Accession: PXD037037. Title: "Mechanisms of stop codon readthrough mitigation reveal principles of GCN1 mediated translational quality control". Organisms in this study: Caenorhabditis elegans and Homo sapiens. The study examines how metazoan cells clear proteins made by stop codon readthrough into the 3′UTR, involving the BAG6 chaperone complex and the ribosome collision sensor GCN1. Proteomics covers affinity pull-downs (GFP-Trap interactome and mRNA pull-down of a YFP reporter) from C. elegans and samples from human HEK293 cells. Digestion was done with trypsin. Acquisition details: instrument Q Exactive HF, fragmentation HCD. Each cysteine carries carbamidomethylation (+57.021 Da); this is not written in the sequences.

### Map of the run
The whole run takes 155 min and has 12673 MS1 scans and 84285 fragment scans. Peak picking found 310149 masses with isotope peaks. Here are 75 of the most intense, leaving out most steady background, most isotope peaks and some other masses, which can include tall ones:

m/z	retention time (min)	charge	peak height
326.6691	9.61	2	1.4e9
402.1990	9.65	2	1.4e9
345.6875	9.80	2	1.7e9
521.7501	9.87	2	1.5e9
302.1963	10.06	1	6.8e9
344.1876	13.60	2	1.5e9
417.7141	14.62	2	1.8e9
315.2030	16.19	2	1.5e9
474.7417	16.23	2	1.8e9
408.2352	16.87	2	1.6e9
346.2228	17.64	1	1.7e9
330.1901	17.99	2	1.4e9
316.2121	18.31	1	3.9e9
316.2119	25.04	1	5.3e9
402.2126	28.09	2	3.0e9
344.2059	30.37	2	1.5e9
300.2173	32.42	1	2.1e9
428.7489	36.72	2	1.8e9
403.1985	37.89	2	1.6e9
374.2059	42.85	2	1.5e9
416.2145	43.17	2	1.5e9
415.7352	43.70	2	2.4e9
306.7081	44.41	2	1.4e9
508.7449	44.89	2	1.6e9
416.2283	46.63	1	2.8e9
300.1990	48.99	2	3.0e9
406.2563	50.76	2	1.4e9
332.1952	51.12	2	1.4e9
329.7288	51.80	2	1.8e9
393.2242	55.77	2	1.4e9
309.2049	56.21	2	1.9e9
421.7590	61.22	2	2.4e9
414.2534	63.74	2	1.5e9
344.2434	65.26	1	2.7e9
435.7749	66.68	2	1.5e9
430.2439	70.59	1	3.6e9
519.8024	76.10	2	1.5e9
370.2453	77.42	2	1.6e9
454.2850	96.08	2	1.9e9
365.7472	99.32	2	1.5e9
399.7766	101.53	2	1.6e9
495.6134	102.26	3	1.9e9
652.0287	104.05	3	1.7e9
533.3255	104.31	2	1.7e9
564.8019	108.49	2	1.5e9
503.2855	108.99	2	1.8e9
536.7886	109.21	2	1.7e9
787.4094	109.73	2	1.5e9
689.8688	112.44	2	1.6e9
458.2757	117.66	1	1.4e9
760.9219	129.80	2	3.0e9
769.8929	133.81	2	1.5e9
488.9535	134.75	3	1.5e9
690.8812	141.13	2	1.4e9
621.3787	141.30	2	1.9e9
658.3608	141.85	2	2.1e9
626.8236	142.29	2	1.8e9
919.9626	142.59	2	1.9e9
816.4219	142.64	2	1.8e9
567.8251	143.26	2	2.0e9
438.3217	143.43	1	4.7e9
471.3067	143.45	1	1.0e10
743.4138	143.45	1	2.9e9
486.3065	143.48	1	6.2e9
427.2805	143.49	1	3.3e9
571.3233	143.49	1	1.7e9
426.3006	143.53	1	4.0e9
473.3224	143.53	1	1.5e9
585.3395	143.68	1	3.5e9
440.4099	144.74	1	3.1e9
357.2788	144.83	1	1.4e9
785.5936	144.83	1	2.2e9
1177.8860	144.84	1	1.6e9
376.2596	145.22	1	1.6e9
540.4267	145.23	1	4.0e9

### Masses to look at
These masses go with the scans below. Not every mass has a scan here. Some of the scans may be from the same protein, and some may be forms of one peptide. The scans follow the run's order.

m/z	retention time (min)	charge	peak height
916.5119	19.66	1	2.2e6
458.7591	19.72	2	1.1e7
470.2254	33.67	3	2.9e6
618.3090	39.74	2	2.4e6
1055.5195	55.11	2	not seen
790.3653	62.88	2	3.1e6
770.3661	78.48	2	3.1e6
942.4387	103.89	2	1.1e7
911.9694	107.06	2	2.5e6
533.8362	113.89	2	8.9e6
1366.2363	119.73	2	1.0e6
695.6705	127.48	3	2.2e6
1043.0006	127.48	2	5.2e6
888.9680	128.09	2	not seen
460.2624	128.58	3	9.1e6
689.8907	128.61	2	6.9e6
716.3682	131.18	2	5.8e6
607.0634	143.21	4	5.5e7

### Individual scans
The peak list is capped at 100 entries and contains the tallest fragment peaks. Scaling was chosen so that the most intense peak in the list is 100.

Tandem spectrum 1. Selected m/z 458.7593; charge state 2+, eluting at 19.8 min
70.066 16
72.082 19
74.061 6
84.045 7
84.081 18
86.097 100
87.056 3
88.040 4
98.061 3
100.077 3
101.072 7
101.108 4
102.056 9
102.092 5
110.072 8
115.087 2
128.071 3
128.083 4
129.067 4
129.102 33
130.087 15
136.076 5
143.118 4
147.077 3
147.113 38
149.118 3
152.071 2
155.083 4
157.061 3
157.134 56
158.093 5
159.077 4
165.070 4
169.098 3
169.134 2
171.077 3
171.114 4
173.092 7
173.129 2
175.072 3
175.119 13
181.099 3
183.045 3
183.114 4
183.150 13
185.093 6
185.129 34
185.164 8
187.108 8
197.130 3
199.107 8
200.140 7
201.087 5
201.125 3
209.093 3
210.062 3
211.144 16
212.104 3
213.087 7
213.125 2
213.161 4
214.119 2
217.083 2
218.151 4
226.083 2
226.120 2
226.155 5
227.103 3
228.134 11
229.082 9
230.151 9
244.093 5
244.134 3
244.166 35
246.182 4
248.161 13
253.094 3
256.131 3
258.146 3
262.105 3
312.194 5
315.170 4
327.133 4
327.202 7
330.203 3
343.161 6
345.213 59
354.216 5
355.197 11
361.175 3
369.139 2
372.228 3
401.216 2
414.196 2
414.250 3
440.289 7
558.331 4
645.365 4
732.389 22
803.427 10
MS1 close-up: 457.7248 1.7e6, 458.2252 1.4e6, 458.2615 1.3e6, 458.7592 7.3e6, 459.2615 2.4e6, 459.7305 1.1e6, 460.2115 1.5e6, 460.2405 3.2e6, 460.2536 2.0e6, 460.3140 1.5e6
Fragment annotation: y1 +K = 147.113; y2 +P = 244.166; y3 +Q = 372.228; y5 +SV = 558.331; y7 +SS = 732.389; y8 +A = 803.427; b2 +LA = 185.129; y1-18 = 129.102; y1-17 = 130.087; y2-18 = 226.155; y3-18 = 354.216; y3-17 = 355.197; a2 = 157.134; internal SS-28 = 147.077; internal SS-18 = 157.061; internal AS = 159.077; internal SV-18 = 169.098; internal SS = 175.072; internal SV = 187.108; internal VQ-28 = 200.140; internal QP = 226.120; internal VQ = 228.134; internal SSS-18 = 244.093; internal SSS = 262.105; internal SSSV = 361.175; Imm-P = 70.066; Imm-V = 72.082; Imm-Q-17 = 84.045; Imm-K-17 = 84.081; Imm-L/I = 86.097; Imm-Q = 101.072; Imm-K = 101.108
Top hit: LASSSVQPK
How sure: high, 99%
From: MIF4G domain-containing protein (ifg-1, A0A486WX07)

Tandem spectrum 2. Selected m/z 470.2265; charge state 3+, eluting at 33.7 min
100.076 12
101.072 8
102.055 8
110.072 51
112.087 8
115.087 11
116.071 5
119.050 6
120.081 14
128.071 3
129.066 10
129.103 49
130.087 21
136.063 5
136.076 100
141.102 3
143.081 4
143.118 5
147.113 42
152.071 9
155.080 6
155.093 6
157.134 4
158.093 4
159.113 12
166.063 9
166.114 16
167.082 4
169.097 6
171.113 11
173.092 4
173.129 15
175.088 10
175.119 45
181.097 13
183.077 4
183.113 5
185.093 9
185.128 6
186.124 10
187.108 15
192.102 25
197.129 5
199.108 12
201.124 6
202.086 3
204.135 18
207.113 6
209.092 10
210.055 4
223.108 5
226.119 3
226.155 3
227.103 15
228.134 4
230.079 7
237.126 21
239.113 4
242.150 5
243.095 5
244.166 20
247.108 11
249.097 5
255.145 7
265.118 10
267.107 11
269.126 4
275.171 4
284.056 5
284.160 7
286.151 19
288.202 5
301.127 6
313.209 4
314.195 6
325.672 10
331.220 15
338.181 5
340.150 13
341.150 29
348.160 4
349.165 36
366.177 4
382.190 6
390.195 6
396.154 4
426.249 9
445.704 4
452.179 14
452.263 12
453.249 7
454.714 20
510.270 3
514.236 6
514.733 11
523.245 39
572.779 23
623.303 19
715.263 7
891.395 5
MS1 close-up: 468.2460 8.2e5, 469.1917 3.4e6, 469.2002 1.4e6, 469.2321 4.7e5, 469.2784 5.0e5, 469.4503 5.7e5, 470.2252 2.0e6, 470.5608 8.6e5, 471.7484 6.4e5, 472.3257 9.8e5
Fragment annotation: y1 +R = 175.119; y2 +R = 331.220; y2^2+ = 166.114; y5^2+ +FGD = 325.672; y6^2+ +E = 390.195; y7^2+ +E = 454.714; y8^2+ +H = 523.245; y8^3+ = 349.165; y9^2+ +V = 572.779; y9^3+ = 382.190; y10^2+ +T = 623.303; b2 +YT = 265.118; y1-17 = 158.093; y2-18 = 313.209; y2-17 = 314.195; y7-17 = 891.395; y8-18^2+ = 514.236; y8-17^2+ = 514.733; b2-18 = 247.108; a2 = 237.126; internal TVH = 338.181; internal VHE = 366.177; internal HEE = 396.154; Imm-E = 102.055; Imm-H = 110.072; Imm-R-17 = 112.087; Imm-F = 120.081; Imm-Y = 136.076
Top hit: YTVHEEFGDRR
How sure: high, 99%
From: Proline dehydrogenase 1, mitochondrial (prdh-1, O45228)

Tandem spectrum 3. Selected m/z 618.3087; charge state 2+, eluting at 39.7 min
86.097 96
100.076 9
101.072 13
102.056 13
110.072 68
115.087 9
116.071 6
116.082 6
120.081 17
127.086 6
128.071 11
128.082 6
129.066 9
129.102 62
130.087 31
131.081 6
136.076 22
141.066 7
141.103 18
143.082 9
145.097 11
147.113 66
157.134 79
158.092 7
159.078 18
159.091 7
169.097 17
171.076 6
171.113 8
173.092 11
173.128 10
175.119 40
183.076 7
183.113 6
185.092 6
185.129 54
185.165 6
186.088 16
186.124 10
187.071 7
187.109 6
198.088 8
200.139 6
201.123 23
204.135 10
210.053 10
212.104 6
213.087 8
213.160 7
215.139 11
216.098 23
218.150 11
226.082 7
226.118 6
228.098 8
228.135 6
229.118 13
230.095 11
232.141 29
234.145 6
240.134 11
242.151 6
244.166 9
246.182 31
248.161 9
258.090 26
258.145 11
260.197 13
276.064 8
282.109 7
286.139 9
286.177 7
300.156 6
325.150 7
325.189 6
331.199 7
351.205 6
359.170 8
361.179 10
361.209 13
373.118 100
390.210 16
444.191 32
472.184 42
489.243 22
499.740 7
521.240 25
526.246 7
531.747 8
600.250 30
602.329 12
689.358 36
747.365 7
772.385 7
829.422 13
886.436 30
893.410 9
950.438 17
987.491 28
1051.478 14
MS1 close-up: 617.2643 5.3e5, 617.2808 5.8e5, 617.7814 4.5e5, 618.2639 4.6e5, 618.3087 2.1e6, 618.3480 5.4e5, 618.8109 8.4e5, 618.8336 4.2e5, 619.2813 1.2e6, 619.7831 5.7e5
Fragment annotation: y1 +R = 175.119; y2 +G = 232.141; y3 +E = 361.179; y4 +Q = 489.243; y5 +L = 602.329; y6 +S = 689.358; y8 +GM(+15.99) = 893.410; y9 +G = 950.438; y10 +T = 1051.478; y10^2+ = 526.246; b2 +AL = 185.129; b3 +T = 286.177; b8 = 747.365; y1-17 = 158.092; y8-64 = 829.422; y9-64 = 886.436; y10-64 = 987.491; b4-18 = 325.189; a2 = 157.134; internal TGG-18 = 198.088; internal TGG = 216.098; Imm-L/I = 86.097; Imm-Q = 101.072; Imm-E = 102.056
Top hit: ALTGGM(+15.99)SLQEGR
How sure: high, 99%
From: Proline dehydrogenase 1, mitochondrial (prdh-1, O45228)

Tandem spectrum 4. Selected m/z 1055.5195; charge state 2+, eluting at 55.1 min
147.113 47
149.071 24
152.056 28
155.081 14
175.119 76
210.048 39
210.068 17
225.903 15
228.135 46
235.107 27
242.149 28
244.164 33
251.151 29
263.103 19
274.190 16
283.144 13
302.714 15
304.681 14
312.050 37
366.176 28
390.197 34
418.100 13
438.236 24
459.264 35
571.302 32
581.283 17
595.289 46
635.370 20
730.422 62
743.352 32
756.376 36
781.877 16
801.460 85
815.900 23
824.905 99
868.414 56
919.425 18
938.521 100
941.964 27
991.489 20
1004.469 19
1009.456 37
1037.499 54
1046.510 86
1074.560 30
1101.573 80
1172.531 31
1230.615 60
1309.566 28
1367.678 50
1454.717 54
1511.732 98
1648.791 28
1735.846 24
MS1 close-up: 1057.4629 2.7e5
Fragment annotation: y1 +R = 175.119; y2 +V = 274.190; y4 +AN = 459.264; y7 +GTI = 730.422; y8 +A = 801.460; y9 +H = 938.521; y10 +Y = 1101.573; y11 +E = 1230.615; y12 +H = 1367.678; y13 +S = 1454.717; y14 +G = 1511.732; y14^2+ = 756.376; y15 +H = 1648.791; y15^2+ = 824.905; y16 +S = 1735.846; y16^2+ = 868.414; y17^2+ +F = 941.964; b2 +LN = 228.135; b7 = 743.352; b9 +HE = 1009.456; b10 +Y = 1172.531; b11 +H = 1309.566; y15-18^2+ = 815.900; b5-18 = 581.283; precursor-18^2+ = 1046.510; internal FS = 235.107
Top hit: LNFSHGSHEYHAGTIANVR
How sure: high, 99%
From: Pyruvate kinase (pyk-1, B7WNA0)

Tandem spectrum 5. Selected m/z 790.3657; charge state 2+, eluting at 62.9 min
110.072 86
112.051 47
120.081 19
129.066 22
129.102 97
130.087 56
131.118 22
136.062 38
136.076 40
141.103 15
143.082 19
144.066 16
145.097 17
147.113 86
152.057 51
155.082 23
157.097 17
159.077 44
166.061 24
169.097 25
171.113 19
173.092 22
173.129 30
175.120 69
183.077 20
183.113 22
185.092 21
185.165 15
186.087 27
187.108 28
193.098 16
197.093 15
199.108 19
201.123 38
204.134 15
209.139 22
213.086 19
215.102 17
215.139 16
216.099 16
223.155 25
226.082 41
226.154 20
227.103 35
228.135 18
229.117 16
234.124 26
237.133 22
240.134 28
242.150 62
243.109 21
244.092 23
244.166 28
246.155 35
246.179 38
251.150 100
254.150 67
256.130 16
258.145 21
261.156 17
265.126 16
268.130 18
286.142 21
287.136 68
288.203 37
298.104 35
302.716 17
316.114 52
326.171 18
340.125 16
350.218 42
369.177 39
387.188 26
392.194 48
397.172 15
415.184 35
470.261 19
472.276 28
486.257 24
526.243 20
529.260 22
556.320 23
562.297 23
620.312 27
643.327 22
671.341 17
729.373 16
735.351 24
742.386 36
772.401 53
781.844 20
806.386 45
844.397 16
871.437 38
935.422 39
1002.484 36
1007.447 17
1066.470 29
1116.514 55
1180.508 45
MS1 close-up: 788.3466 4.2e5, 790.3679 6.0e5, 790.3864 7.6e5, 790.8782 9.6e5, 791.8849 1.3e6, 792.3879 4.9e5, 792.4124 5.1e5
Fragment annotation: y1 +R = 175.120; y2 +A = 246.155; y5 +M(+15.99)QV = 620.312; y6 +D = 735.351; y7 +A = 806.386; y8 +E = 935.422; y9 +M = 1066.470; y10 +N = 1180.508; b2 +GT = 159.077; y5-64 = 556.320; y7-64 = 742.386; y10-64 = 1116.514; b3-18 = 254.150; a3 = 244.166; precursor-17^2+ = 781.844
Top hit: GTLQNMEADM(+15.99)QVAR
How sure: high, 99%
From: Proline dehydrogenase 1, mitochondrial (prdh-1, O45228)

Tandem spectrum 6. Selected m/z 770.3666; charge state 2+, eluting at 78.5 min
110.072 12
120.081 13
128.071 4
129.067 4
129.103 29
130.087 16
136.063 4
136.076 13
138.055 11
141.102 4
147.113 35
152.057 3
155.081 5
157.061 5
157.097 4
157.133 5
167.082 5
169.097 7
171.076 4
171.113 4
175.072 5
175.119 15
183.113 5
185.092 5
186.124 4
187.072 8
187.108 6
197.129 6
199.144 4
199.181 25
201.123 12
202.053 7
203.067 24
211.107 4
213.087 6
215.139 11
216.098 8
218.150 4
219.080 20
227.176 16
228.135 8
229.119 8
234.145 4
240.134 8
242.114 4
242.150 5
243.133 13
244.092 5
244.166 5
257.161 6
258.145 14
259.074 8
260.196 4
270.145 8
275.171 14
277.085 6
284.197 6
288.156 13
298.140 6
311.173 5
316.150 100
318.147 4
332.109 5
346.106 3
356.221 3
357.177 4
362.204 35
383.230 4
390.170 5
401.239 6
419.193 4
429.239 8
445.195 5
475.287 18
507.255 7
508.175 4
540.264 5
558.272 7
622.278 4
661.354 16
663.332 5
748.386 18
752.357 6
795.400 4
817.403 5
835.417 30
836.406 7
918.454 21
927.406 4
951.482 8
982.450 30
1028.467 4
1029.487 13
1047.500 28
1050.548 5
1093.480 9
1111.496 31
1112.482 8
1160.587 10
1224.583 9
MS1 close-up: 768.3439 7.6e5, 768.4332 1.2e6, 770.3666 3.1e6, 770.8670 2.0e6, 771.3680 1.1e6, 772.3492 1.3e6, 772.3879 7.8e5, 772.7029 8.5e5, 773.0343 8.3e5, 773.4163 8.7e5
Fragment annotation: y1 +K = 147.113; y2 +Q = 275.171; y3 +S = 362.204; y4 +L = 475.287; y6 +GE = 661.354; y7 +S = 748.386; y8 +S = 835.417; y9 +M(+15.99) = 982.450; y10 +E = 1111.496; y11 +L = 1224.583; b2 +SD = 203.067; b3 +L = 316.150; b4 +L = 429.239; b5 +E = 558.272; y1-18 = 129.103; y1-17 = 130.087; y2-18 = 257.161; y2-17 = 258.145; y8-18 = 817.403; y9-64 = 918.454; y10-64 = 1047.500; y10-18 = 1093.480; y11-64 = 1160.587; b3-18 = 298.140; b5-18 = 540.264; a2 = 175.072; a3 = 288.156; a4 = 401.239; internal LS-18 = 183.113; internal GE = 187.072; internal LL-28 = 199.181; internal LS = 201.123; internal LE-28 = 215.139; internal SQ = 216.098; internal LL = 227.176; internal DL = 229.119; internal LE = 243.133; internal EM(+15.99)-18 = 259.074; internal EM(+15.99) = 277.085; internal LLE = 356.221; internal LEM(+15.99) = 390.170
Top hit: SDLLEM(+15.99)SSGELSQK
How sure: high, 99%
From: MIF4G domain-containing protein (ifg-1, A0A486WX07)

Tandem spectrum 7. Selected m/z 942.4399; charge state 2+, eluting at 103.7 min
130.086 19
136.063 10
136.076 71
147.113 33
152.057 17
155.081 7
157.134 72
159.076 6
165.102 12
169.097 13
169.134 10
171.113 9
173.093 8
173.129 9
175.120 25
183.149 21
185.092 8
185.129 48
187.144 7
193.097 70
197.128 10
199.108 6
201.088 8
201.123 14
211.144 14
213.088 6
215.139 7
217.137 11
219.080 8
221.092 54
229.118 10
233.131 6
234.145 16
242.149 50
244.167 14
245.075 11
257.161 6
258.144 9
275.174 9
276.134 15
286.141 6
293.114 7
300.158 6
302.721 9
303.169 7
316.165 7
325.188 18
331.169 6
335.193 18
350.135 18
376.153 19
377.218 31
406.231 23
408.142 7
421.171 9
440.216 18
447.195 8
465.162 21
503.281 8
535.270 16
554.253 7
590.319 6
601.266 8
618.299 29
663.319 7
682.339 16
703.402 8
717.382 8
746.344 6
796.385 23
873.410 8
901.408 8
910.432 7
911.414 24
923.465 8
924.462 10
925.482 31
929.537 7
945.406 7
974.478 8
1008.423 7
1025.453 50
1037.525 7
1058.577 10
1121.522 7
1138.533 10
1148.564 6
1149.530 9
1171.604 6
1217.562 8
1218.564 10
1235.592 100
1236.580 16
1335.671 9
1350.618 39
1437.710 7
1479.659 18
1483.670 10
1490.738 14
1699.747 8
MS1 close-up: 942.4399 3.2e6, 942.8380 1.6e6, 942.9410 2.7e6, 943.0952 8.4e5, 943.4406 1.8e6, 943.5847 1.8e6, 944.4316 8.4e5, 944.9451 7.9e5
Fragment annotation: y1 +K = 147.113; y2 +S = 234.145; y3 +T = 335.193; y4 +A = 406.231; y5 +E = 535.270; y6 +F = 682.339; y7 +N = 796.385; y8 +D = 911.414; y9 +N = 1025.453; y10 +I = 1138.533; y11 +P = 1235.592; y11^2+ = 618.299; y12 +D = 1350.618; y13 +E = 1479.659; y15 +GY = 1699.747; b2 +AI = 185.129; b3 +G = 242.149; y1-17 = 130.086; y9-17 = 1008.423; y11-17 = 1218.564; a2 = 157.134; internal AT-18 = 155.081; internal IG = 171.113; internal AT = 173.093; internal PI-28 = 183.149; internal DP-28 = 185.092; internal GY-28 = 193.097; internal EA = 201.088; internal PI = 211.144; internal DP = 213.088; internal GY = 221.092; internal ED = 245.075; internal YE = 293.114; internal PIN = 325.188; internal GYE = 350.135; internal YED = 408.142; internal DPIN = 440.216; internal GYED = 465.162; internal PINDN = 554.253; Imm-Y = 136.076
Top hit: AIGYEDPINDNFEATSK
How sure: high, 99%
From: Proline dehydrogenase 1, mitochondrial (prdh-1, O45228)

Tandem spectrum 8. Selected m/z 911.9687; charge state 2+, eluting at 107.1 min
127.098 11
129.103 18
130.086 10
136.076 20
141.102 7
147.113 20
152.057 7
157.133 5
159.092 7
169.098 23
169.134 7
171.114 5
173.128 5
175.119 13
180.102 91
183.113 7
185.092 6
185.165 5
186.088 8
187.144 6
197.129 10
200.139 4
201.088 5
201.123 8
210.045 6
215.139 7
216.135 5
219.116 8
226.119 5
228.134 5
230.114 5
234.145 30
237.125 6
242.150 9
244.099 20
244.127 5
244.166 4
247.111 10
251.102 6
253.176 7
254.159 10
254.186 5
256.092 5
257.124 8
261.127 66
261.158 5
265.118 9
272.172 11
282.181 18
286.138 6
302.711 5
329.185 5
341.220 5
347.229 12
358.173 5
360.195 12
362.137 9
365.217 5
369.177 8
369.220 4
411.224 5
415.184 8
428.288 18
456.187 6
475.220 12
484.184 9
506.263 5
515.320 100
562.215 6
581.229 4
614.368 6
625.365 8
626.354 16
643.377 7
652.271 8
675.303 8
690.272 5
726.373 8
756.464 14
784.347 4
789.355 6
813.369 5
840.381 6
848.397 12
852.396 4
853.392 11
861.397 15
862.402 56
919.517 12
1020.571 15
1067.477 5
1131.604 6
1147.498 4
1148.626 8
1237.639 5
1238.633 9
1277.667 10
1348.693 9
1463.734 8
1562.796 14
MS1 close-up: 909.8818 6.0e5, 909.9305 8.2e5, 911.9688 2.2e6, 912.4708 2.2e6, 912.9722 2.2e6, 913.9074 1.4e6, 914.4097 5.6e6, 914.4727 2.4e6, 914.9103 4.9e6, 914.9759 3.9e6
Fragment annotation: y1 +K = 147.113; y2 +S = 234.145; y3 +I = 347.229; y5 +PA = 515.320; y6 +Q = 643.377; y7 +L = 756.464; y8 +Y = 919.517; y9 +T = 1020.571; y10 +Q = 1148.626; y11 +E = 1277.667; y12 +A = 1348.693; y13 +D = 1463.734; y14 +V = 1562.796; b2 +IM(+15.99) = 261.127; b3 +V = 360.195; b4 +D = 475.220; b6 +AE = 675.303; b9 +QTY = 1067.477; y1-18 = 129.103; y1-17 = 130.086; y2-18 = 216.135; y6-18 = 625.365; y6-17 = 626.354; y10-17 = 1131.604; b2-64 = 197.129; b4-64 = 411.224; internal PAI = 282.181; internal VDA = 286.138; internal M(+15.99)VD = 362.137; internal VDAE = 415.184; internal QTYL = 506.263; Imm-Y = 136.076
Top hit: IM(+15.99)VDAEQTYLQPAISK
How sure: high, 99%
From: Proline dehydrogenase 1, mitochondrial (prdh-1, O45228)

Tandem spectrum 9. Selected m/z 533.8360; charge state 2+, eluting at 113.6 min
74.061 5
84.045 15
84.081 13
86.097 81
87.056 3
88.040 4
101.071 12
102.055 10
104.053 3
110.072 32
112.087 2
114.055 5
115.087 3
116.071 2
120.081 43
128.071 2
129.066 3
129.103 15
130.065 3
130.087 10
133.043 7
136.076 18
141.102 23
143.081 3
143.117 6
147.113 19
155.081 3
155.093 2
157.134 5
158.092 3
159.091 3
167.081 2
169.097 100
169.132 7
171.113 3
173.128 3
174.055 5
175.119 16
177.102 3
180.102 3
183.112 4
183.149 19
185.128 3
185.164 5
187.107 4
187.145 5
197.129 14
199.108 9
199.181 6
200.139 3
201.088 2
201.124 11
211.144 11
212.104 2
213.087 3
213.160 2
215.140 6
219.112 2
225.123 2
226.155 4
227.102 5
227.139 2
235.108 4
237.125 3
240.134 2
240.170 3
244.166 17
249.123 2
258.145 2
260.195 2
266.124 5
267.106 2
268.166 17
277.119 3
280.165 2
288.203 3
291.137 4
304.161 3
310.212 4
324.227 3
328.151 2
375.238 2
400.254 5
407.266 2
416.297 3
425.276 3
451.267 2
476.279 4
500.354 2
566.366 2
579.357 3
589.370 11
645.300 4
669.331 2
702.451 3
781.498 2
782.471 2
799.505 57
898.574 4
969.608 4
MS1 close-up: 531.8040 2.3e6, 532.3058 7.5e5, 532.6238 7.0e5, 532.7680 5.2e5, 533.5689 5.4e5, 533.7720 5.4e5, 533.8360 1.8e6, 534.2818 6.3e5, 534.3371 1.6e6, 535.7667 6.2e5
Fragment annotation: y1 +R = 175.119; y3 +IS = 375.238; y4 +T = 476.279; y5 +L = 589.370; y6 +I = 702.451; y7 +P = 799.505; y7^2+ = 400.254; y8 +V = 898.574; y9 +A = 969.608; b2 +PA = 169.097; b3 +V = 268.166; y1-17 = 158.092; y7-18 = 781.498; y7-17 = 782.471; a2 = 141.102; a3 = 240.170; internal AV-28 = 143.117; internal VP-28 = 169.132; internal AV = 171.113; internal IS-28 = 173.128; internal IS-18 = 183.112; internal PI-28 = 183.149; internal LT-28 = 187.145; internal VP = 197.129; internal IS = 201.124; internal PI = 211.144; internal LT = 215.140; internal VPI = 310.212; internal PIL = 324.227; internal PILT = 425.276; Imm-T = 74.061; Imm-L/I = 86.097; Imm-R-17 = 112.087
Top hit: PAVPILTISR
How sure: high, 99%
From: Pyruvate kinase (pyk-1, B7WNA0)

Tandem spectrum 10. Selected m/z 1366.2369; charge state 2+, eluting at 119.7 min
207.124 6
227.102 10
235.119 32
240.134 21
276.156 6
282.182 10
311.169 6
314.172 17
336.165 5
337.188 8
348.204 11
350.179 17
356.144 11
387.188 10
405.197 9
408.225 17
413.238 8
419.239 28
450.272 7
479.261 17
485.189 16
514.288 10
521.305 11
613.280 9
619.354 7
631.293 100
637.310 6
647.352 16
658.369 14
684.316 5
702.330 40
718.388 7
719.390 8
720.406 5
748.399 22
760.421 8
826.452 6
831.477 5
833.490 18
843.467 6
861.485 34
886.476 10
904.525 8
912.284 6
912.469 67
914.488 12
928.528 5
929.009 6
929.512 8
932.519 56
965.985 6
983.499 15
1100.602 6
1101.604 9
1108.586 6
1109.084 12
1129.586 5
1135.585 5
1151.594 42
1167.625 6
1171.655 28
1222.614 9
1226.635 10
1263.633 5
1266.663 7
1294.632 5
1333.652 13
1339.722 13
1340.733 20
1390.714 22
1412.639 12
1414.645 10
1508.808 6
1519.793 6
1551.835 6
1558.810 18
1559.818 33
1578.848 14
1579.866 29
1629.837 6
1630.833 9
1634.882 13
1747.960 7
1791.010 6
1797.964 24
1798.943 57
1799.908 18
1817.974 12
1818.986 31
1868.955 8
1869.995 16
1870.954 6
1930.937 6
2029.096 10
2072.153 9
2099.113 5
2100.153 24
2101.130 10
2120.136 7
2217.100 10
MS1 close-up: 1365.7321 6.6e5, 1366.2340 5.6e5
Fragment annotation: y2 +EK = 276.156; y3 +E = 405.197; y5 +PE = 631.293; y6 +A = 702.330; y8 +PI = 912.469; y9 +A = 983.499; y11 +PA = 1151.594; y12 +A = 1222.614; y14 +PA = 1390.714; y16 +PA = 1558.810; y17 +A = 1629.837; y19 +PA = 1797.964; y20 +A = 1868.955; y23^2+ +PHL = 1108.586; b3 +AIE = 314.172; b4 +V = 413.238; b5 +T = 514.288; b7 +PH = 748.399; b8 +L = 861.485; b9 +A = 932.519; b11 +PA = 1100.602; b12 +A = 1171.655; b14 +PA = 1339.722; b17 +PAA = 1578.848; b20 +PAA = 1817.974; y3-18 = 387.188; y5-18 = 613.280; y6-18 = 684.316; y22-18 = 2101.130; b8-18 = 843.467; a7 = 720.406; a8 = 833.490; a9 = 904.525; internal PH-28 = 207.124; internal PE = 227.102; internal PH = 235.119; internal APA = 240.134; internal LAP = 282.182; internal APAA = 311.169; internal TPH = 336.165; internal PAAP = 337.188; internal PHL = 348.204; internal PEE = 356.144; internal PAAPA = 408.225; internal PHLA = 419.239; internal PAAPI = 450.272; internal PAAPAA = 479.261; internal PEEE = 485.189; internal PAAPIA = 521.305; b11 isotope = 1101.604; y23^2+ isotope = 1109.084; b14 isotope = 1340.733; y16 isotope = 1559.818; y17 isotope = 1630.833; b20 isotope = 1818.986
Top hit: AIEVTPHLAPAAPAPAAPAAPIAPEEEK selected as M+2
How sure: high, 99%
From: MIF4G domain-containing protein (ifg-1, A0A486WX07)

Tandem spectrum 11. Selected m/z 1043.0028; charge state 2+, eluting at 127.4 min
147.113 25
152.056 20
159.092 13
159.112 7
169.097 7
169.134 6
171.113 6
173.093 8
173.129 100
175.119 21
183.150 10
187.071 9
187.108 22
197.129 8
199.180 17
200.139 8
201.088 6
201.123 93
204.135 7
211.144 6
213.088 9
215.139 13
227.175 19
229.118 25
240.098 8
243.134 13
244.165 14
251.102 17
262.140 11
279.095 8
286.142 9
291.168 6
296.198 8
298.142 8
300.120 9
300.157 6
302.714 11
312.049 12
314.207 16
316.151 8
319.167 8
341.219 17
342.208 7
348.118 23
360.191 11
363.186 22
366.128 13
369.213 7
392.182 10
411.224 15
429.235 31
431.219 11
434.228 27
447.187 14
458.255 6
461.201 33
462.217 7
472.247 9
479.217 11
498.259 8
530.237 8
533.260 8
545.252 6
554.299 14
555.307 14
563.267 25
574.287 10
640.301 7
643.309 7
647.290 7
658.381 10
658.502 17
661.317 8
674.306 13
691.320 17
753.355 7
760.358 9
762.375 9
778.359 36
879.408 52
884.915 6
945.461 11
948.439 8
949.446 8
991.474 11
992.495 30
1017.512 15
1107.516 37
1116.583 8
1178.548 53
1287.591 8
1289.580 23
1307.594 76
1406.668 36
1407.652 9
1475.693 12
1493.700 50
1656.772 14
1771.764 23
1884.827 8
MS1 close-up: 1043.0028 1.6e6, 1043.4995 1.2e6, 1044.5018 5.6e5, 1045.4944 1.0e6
Fragment annotation: y1 +K = 147.113; y2 +D = 262.140; y3 +T = 363.186; y4 +A = 434.228; y5 +E = 563.267; y6 +Q = 691.320; y7 +S = 778.359; y8 +T = 879.408; y9 +I = 992.495; y10 +D = 1107.516; y11 +A = 1178.548; y12 +E = 1307.594; y13 +V = 1406.668; y14 +S = 1493.700; y15 +Y = 1656.772; b2 +SI = 201.123; b3 +L = 314.207; b4 +D = 429.235; y5-18 = 545.252; y6-17 = 674.306; y7-18 = 760.358; y12-18 = 1289.580; y14-18 = 1475.693; b3-18 = 296.198; b4-18 = 411.224; b5-18 = 574.287; b6-18 = 661.317; a2 = 173.129; internal SV-28 = 159.112; internal SV-18 = 169.097; internal AT = 173.093; internal AD = 187.071; internal SV = 187.108; internal IT-18 = 197.129; internal IL-28 = 199.180; internal EA = 201.088; internal IT = 215.139; internal IL = 227.175; internal LD = 229.118; internal YS = 251.102; internal DY = 279.095; internal SVE-18 = 298.142; internal VEA = 300.157; internal SVE = 316.151; internal DYS-18 = 348.118; internal DYS = 366.128; internal LDY = 392.182; internal LDYS = 479.217
Top hit: SILDYSVEADITSQEATDK
How sure: high, 99%
From: Proline dehydrogenase 1, mitochondrial (prdh-1, O45228)

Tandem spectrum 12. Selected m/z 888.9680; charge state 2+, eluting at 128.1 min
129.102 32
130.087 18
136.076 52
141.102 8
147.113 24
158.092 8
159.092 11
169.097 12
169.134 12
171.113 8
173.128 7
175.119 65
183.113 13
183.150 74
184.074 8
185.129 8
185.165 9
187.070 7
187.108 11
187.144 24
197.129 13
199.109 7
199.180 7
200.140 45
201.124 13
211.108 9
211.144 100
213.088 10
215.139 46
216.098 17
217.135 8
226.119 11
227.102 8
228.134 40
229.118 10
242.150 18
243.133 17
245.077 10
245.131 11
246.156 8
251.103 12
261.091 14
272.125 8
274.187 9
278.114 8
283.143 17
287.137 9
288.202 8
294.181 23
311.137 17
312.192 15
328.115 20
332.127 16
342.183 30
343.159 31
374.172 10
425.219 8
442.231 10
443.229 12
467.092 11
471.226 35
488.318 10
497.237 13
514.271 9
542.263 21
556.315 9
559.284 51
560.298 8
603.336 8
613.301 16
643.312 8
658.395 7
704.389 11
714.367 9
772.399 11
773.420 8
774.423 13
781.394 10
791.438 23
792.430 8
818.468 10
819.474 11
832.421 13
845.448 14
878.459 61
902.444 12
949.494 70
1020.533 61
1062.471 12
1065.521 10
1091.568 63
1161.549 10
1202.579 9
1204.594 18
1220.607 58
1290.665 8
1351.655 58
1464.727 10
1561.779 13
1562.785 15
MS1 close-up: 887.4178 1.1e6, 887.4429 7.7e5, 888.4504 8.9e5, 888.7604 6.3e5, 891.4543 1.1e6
Fragment annotation: y1 +R = 175.119; y2 +V = 274.187; y4 +TI = 488.318; y6 +SE = 704.389; y8 +SS = 878.459; y9 +A = 949.494; y10 +A = 1020.533; y11 +A = 1091.568; y12 +E = 1220.607; y13 +M = 1351.655; y14 +L = 1464.727; y15 +P = 1561.779; y15^2+ = 781.394; b2 +IT = 215.139; b3 +P = 312.192; b5 +LM = 556.315; y1-17 = 158.092; y7-18 = 773.420; y15-18^2+ = 772.399; b2-18 = 197.129; b3-18 = 294.181; a2 = 187.144; internal EAA = 272.125; internal MEA = 332.127; internal PLM = 342.183; internal EAAA = 343.159; internal LME = 374.172; internal TPLM = 443.229; internal PLME = 471.226; internal PLMEA = 542.263; internal PLMEAA = 613.301; y7-18 isotope = 774.423; y15 isotope = 1562.785
Top hit: ITPLMEAAASSSETIVR selected as M+1
How sure: high, 99%
From: Ankyrin repeat and KH domain-containing protein mask-1 (mask-1, Q21920)

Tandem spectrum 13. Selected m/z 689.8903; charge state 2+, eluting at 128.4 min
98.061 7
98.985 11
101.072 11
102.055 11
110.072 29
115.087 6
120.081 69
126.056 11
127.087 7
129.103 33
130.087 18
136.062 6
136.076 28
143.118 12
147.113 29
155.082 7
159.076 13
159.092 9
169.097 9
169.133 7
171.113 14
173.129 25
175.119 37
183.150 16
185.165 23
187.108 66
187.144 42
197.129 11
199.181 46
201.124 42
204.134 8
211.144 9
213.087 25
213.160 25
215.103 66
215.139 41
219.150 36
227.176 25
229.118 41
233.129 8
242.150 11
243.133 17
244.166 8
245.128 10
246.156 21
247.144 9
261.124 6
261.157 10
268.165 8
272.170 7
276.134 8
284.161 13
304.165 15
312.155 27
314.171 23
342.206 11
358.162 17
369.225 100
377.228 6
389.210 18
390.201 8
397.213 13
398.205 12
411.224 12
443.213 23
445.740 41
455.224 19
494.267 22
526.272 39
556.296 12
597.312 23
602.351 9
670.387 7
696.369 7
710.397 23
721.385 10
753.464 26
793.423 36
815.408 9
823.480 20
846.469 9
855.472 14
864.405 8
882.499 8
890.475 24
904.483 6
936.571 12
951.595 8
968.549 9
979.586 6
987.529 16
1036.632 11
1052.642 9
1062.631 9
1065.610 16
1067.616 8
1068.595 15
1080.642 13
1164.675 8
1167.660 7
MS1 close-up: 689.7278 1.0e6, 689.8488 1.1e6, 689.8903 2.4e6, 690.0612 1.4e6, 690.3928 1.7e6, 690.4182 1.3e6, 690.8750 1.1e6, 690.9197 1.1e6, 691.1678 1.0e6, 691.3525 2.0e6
Fragment annotation: y1 +K = 147.113; y2 +N = 261.157; y4 +GA = 389.210; y5 +H = 526.272; y6 +A = 597.312; y7 +L = 710.397; y8 +L = 823.480; y9 +L = 936.571; y10 +E = 1065.610; y11 +V = 1164.675; b2 +DV = 215.103; b3 +V = 314.171; b4 +E = 443.213; b5 +L = 556.296; y1-18 = 129.103; y1-17 = 130.087; a2 = 187.108; internal VEL = 342.206; Imm-E = 102.055; Imm-H = 110.072
Top hit: DVVELLLAHGANK
How sure: high, 99%
From: Ankyrin repeat and KH domain-containing protein mask-1 (mask-1, Q21920)

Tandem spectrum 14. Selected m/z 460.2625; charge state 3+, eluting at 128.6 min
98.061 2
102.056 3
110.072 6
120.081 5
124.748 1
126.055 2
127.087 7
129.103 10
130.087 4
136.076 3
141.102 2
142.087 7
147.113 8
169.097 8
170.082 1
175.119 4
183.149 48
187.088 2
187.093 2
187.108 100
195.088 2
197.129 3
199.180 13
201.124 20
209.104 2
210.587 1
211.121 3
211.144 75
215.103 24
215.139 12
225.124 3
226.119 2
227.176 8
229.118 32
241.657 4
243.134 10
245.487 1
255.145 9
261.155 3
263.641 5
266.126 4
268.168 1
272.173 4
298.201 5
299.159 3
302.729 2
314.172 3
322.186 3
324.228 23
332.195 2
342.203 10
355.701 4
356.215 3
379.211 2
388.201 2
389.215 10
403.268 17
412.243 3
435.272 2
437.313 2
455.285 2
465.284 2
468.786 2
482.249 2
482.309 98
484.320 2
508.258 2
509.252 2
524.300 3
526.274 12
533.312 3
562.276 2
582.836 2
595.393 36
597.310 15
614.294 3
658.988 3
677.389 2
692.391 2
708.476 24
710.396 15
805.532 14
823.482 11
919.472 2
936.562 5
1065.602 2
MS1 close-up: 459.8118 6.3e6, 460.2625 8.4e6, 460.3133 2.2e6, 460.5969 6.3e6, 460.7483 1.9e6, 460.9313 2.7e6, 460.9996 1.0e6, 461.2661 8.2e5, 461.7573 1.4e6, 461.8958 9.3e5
The same neutral mass as scan 13, in a different charge state and at about the same time. Shared peaks include scan 13's y2, y4, y5, y6, y7, y8, y9 and y10.
Fragment annotation: y1 +K = 147.113; y2 +N = 261.155; y3 +A = 332.195; y4 +G = 389.215; y5 +H = 526.274; y5^2+ = 263.641; y6 +A = 597.310; y6^2+ = 299.159; y7 +L = 710.396; y7^2+ = 355.701; y8 +L = 823.482; y8^2+ = 412.243; y9 +L = 936.562; y9^2+ = 468.786; y10 +E = 1065.602; y10^2+ = 533.312; y11^2+ +V = 582.836; b2 +DV = 215.103; b3 +V = 314.172; b10^2+ = 524.300; y1-18 = 129.103; y1-17 = 130.087; y5-17 = 509.252; a2 = 187.108; internal AHG = 266.126; internal LAH = 322.186; internal VEL = 342.203; internal ELL = 356.215; internal LAHG = 379.211; internal LLAH = 435.272; internal VELL = 455.285; Imm-E = 102.056; Imm-H = 110.072
Top hit: DVVELLLAHGANK
How sure: high, 99%
From: Ankyrin repeat and KH domain-containing protein mask-1 (mask-1, Q21920)

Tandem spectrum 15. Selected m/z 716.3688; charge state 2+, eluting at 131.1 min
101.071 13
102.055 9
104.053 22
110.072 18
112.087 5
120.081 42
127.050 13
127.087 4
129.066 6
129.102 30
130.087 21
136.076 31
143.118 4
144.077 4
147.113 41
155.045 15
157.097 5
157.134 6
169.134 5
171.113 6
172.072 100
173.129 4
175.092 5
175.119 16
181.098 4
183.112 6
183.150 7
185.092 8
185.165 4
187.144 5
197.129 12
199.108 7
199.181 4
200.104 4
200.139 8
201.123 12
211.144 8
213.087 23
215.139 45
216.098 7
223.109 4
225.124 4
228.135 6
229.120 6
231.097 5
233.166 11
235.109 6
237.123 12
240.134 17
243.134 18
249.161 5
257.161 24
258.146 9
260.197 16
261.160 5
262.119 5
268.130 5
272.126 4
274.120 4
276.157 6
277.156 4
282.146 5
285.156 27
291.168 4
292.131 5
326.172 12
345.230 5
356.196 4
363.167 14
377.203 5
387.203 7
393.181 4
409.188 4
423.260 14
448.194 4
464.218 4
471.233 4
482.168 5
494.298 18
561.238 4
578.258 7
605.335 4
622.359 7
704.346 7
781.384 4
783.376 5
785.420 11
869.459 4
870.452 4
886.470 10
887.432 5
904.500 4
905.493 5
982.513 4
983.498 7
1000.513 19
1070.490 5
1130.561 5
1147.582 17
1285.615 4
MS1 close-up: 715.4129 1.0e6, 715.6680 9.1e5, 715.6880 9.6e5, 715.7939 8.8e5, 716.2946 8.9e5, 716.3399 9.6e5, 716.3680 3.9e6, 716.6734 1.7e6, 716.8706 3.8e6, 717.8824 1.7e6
Fragment annotation: y1 +K = 147.113; y2 +L = 260.197; y3 +Y = 423.260; y4 +A = 494.298; y5 +Q = 622.359; y6 +Y = 785.420; y7 +T = 886.470; y8 +N = 1000.513; y9 +F = 1147.582; b2 +GN = 172.072; b3 +I = 285.156; b11 = 1285.615; y1-18 = 129.102; y1-17 = 130.087; y5-17 = 605.335; y9-17 = 1130.561; b2-17 = 155.045; b3-17 = 268.130; a2 = 144.077; a3 = 257.161; internal QA = 200.104; internal NI-28 = 200.139; internal NT = 216.098; internal NI = 228.135; internal IF-28 = 233.166; internal AY = 235.109; internal YL-28 = 249.161; internal IF = 261.160; internal FN = 262.119; internal YL = 277.156; internal YQ = 292.131; internal FNT = 363.167; internal TYQA = 464.218; Imm-Q = 101.071; Imm-F = 120.081; Imm-Y = 136.076
Top hit: GNIFNTYQAYLK
How sure: high, 99%
From: Proline dehydrogenase 1, mitochondrial (prdh-1, O45228)

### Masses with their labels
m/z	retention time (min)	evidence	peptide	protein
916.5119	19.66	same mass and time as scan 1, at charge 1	LASSSVQPK	ifg-1
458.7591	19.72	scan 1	LASSSVQPK	ifg-1
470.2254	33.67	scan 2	YTVHEEFGDRR	prdh-1
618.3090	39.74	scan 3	ALTGGM(+15.99)SLQEGR	prdh-1
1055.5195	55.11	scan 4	LNFSHGSHEYHAGTIANVR	pyk-1
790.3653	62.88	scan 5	GTLQNMEADM(+15.99)QVAR	prdh-1
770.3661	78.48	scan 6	SDLLEM(+15.99)SSGELSQK	ifg-1
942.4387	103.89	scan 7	AIGYEDPINDNFEATSK	prdh-1
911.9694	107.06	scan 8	IM(+15.99)VDAEQTYLQPAISK	prdh-1
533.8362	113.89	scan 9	PAVPILTISR	pyk-1
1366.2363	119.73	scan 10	AIEVTPHLAPAAPAPAAPAAPIAPEEEK selected as M+2	ifg-1
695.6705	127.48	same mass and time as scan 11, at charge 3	SILDYSVEADITSQEATDK	prdh-1
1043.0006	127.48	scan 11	SILDYSVEADITSQEATDK	prdh-1
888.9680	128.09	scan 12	ITPLMEAAASSSETIVR selected as M+1	mask-1
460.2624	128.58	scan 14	DVVELLLAHGANK	mask-1
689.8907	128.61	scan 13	DVVELLLAHGANK	mask-1
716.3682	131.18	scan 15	GNIFNTYQAYLK	prdh-1
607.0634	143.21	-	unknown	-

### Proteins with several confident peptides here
- Scans 1, 6 and 10: 3 peptides of MIF4G domain-containing protein (ifg-1, A0A486WX07). These scans cover residues 156-183, 838-846 and 955-968 of its 1160 residues.
- Scans 2, 3, 5, 7, 8, 11 and 15: 7 peptides of Proline dehydrogenase 1, mitochondrial (prdh-1, O45228). These scans cover residues 146-164, 195-205, 275-286, 388-403, 417-442 and 467-483 of its 616 residues.
- Scans 4 and 9: 2 peptides of Pyruvate kinase (pyk-1, B7WNA0). These scans cover residues 460-478 and 828-837 of its 913 residues.
- Scans 12, 13 and 14: 2 peptides of Ankyrin repeat and KH domain-containing protein mask-1 (mask-1, Q21920). These scans cover residues 256-272 and 1316-1328 of its 2620 residues.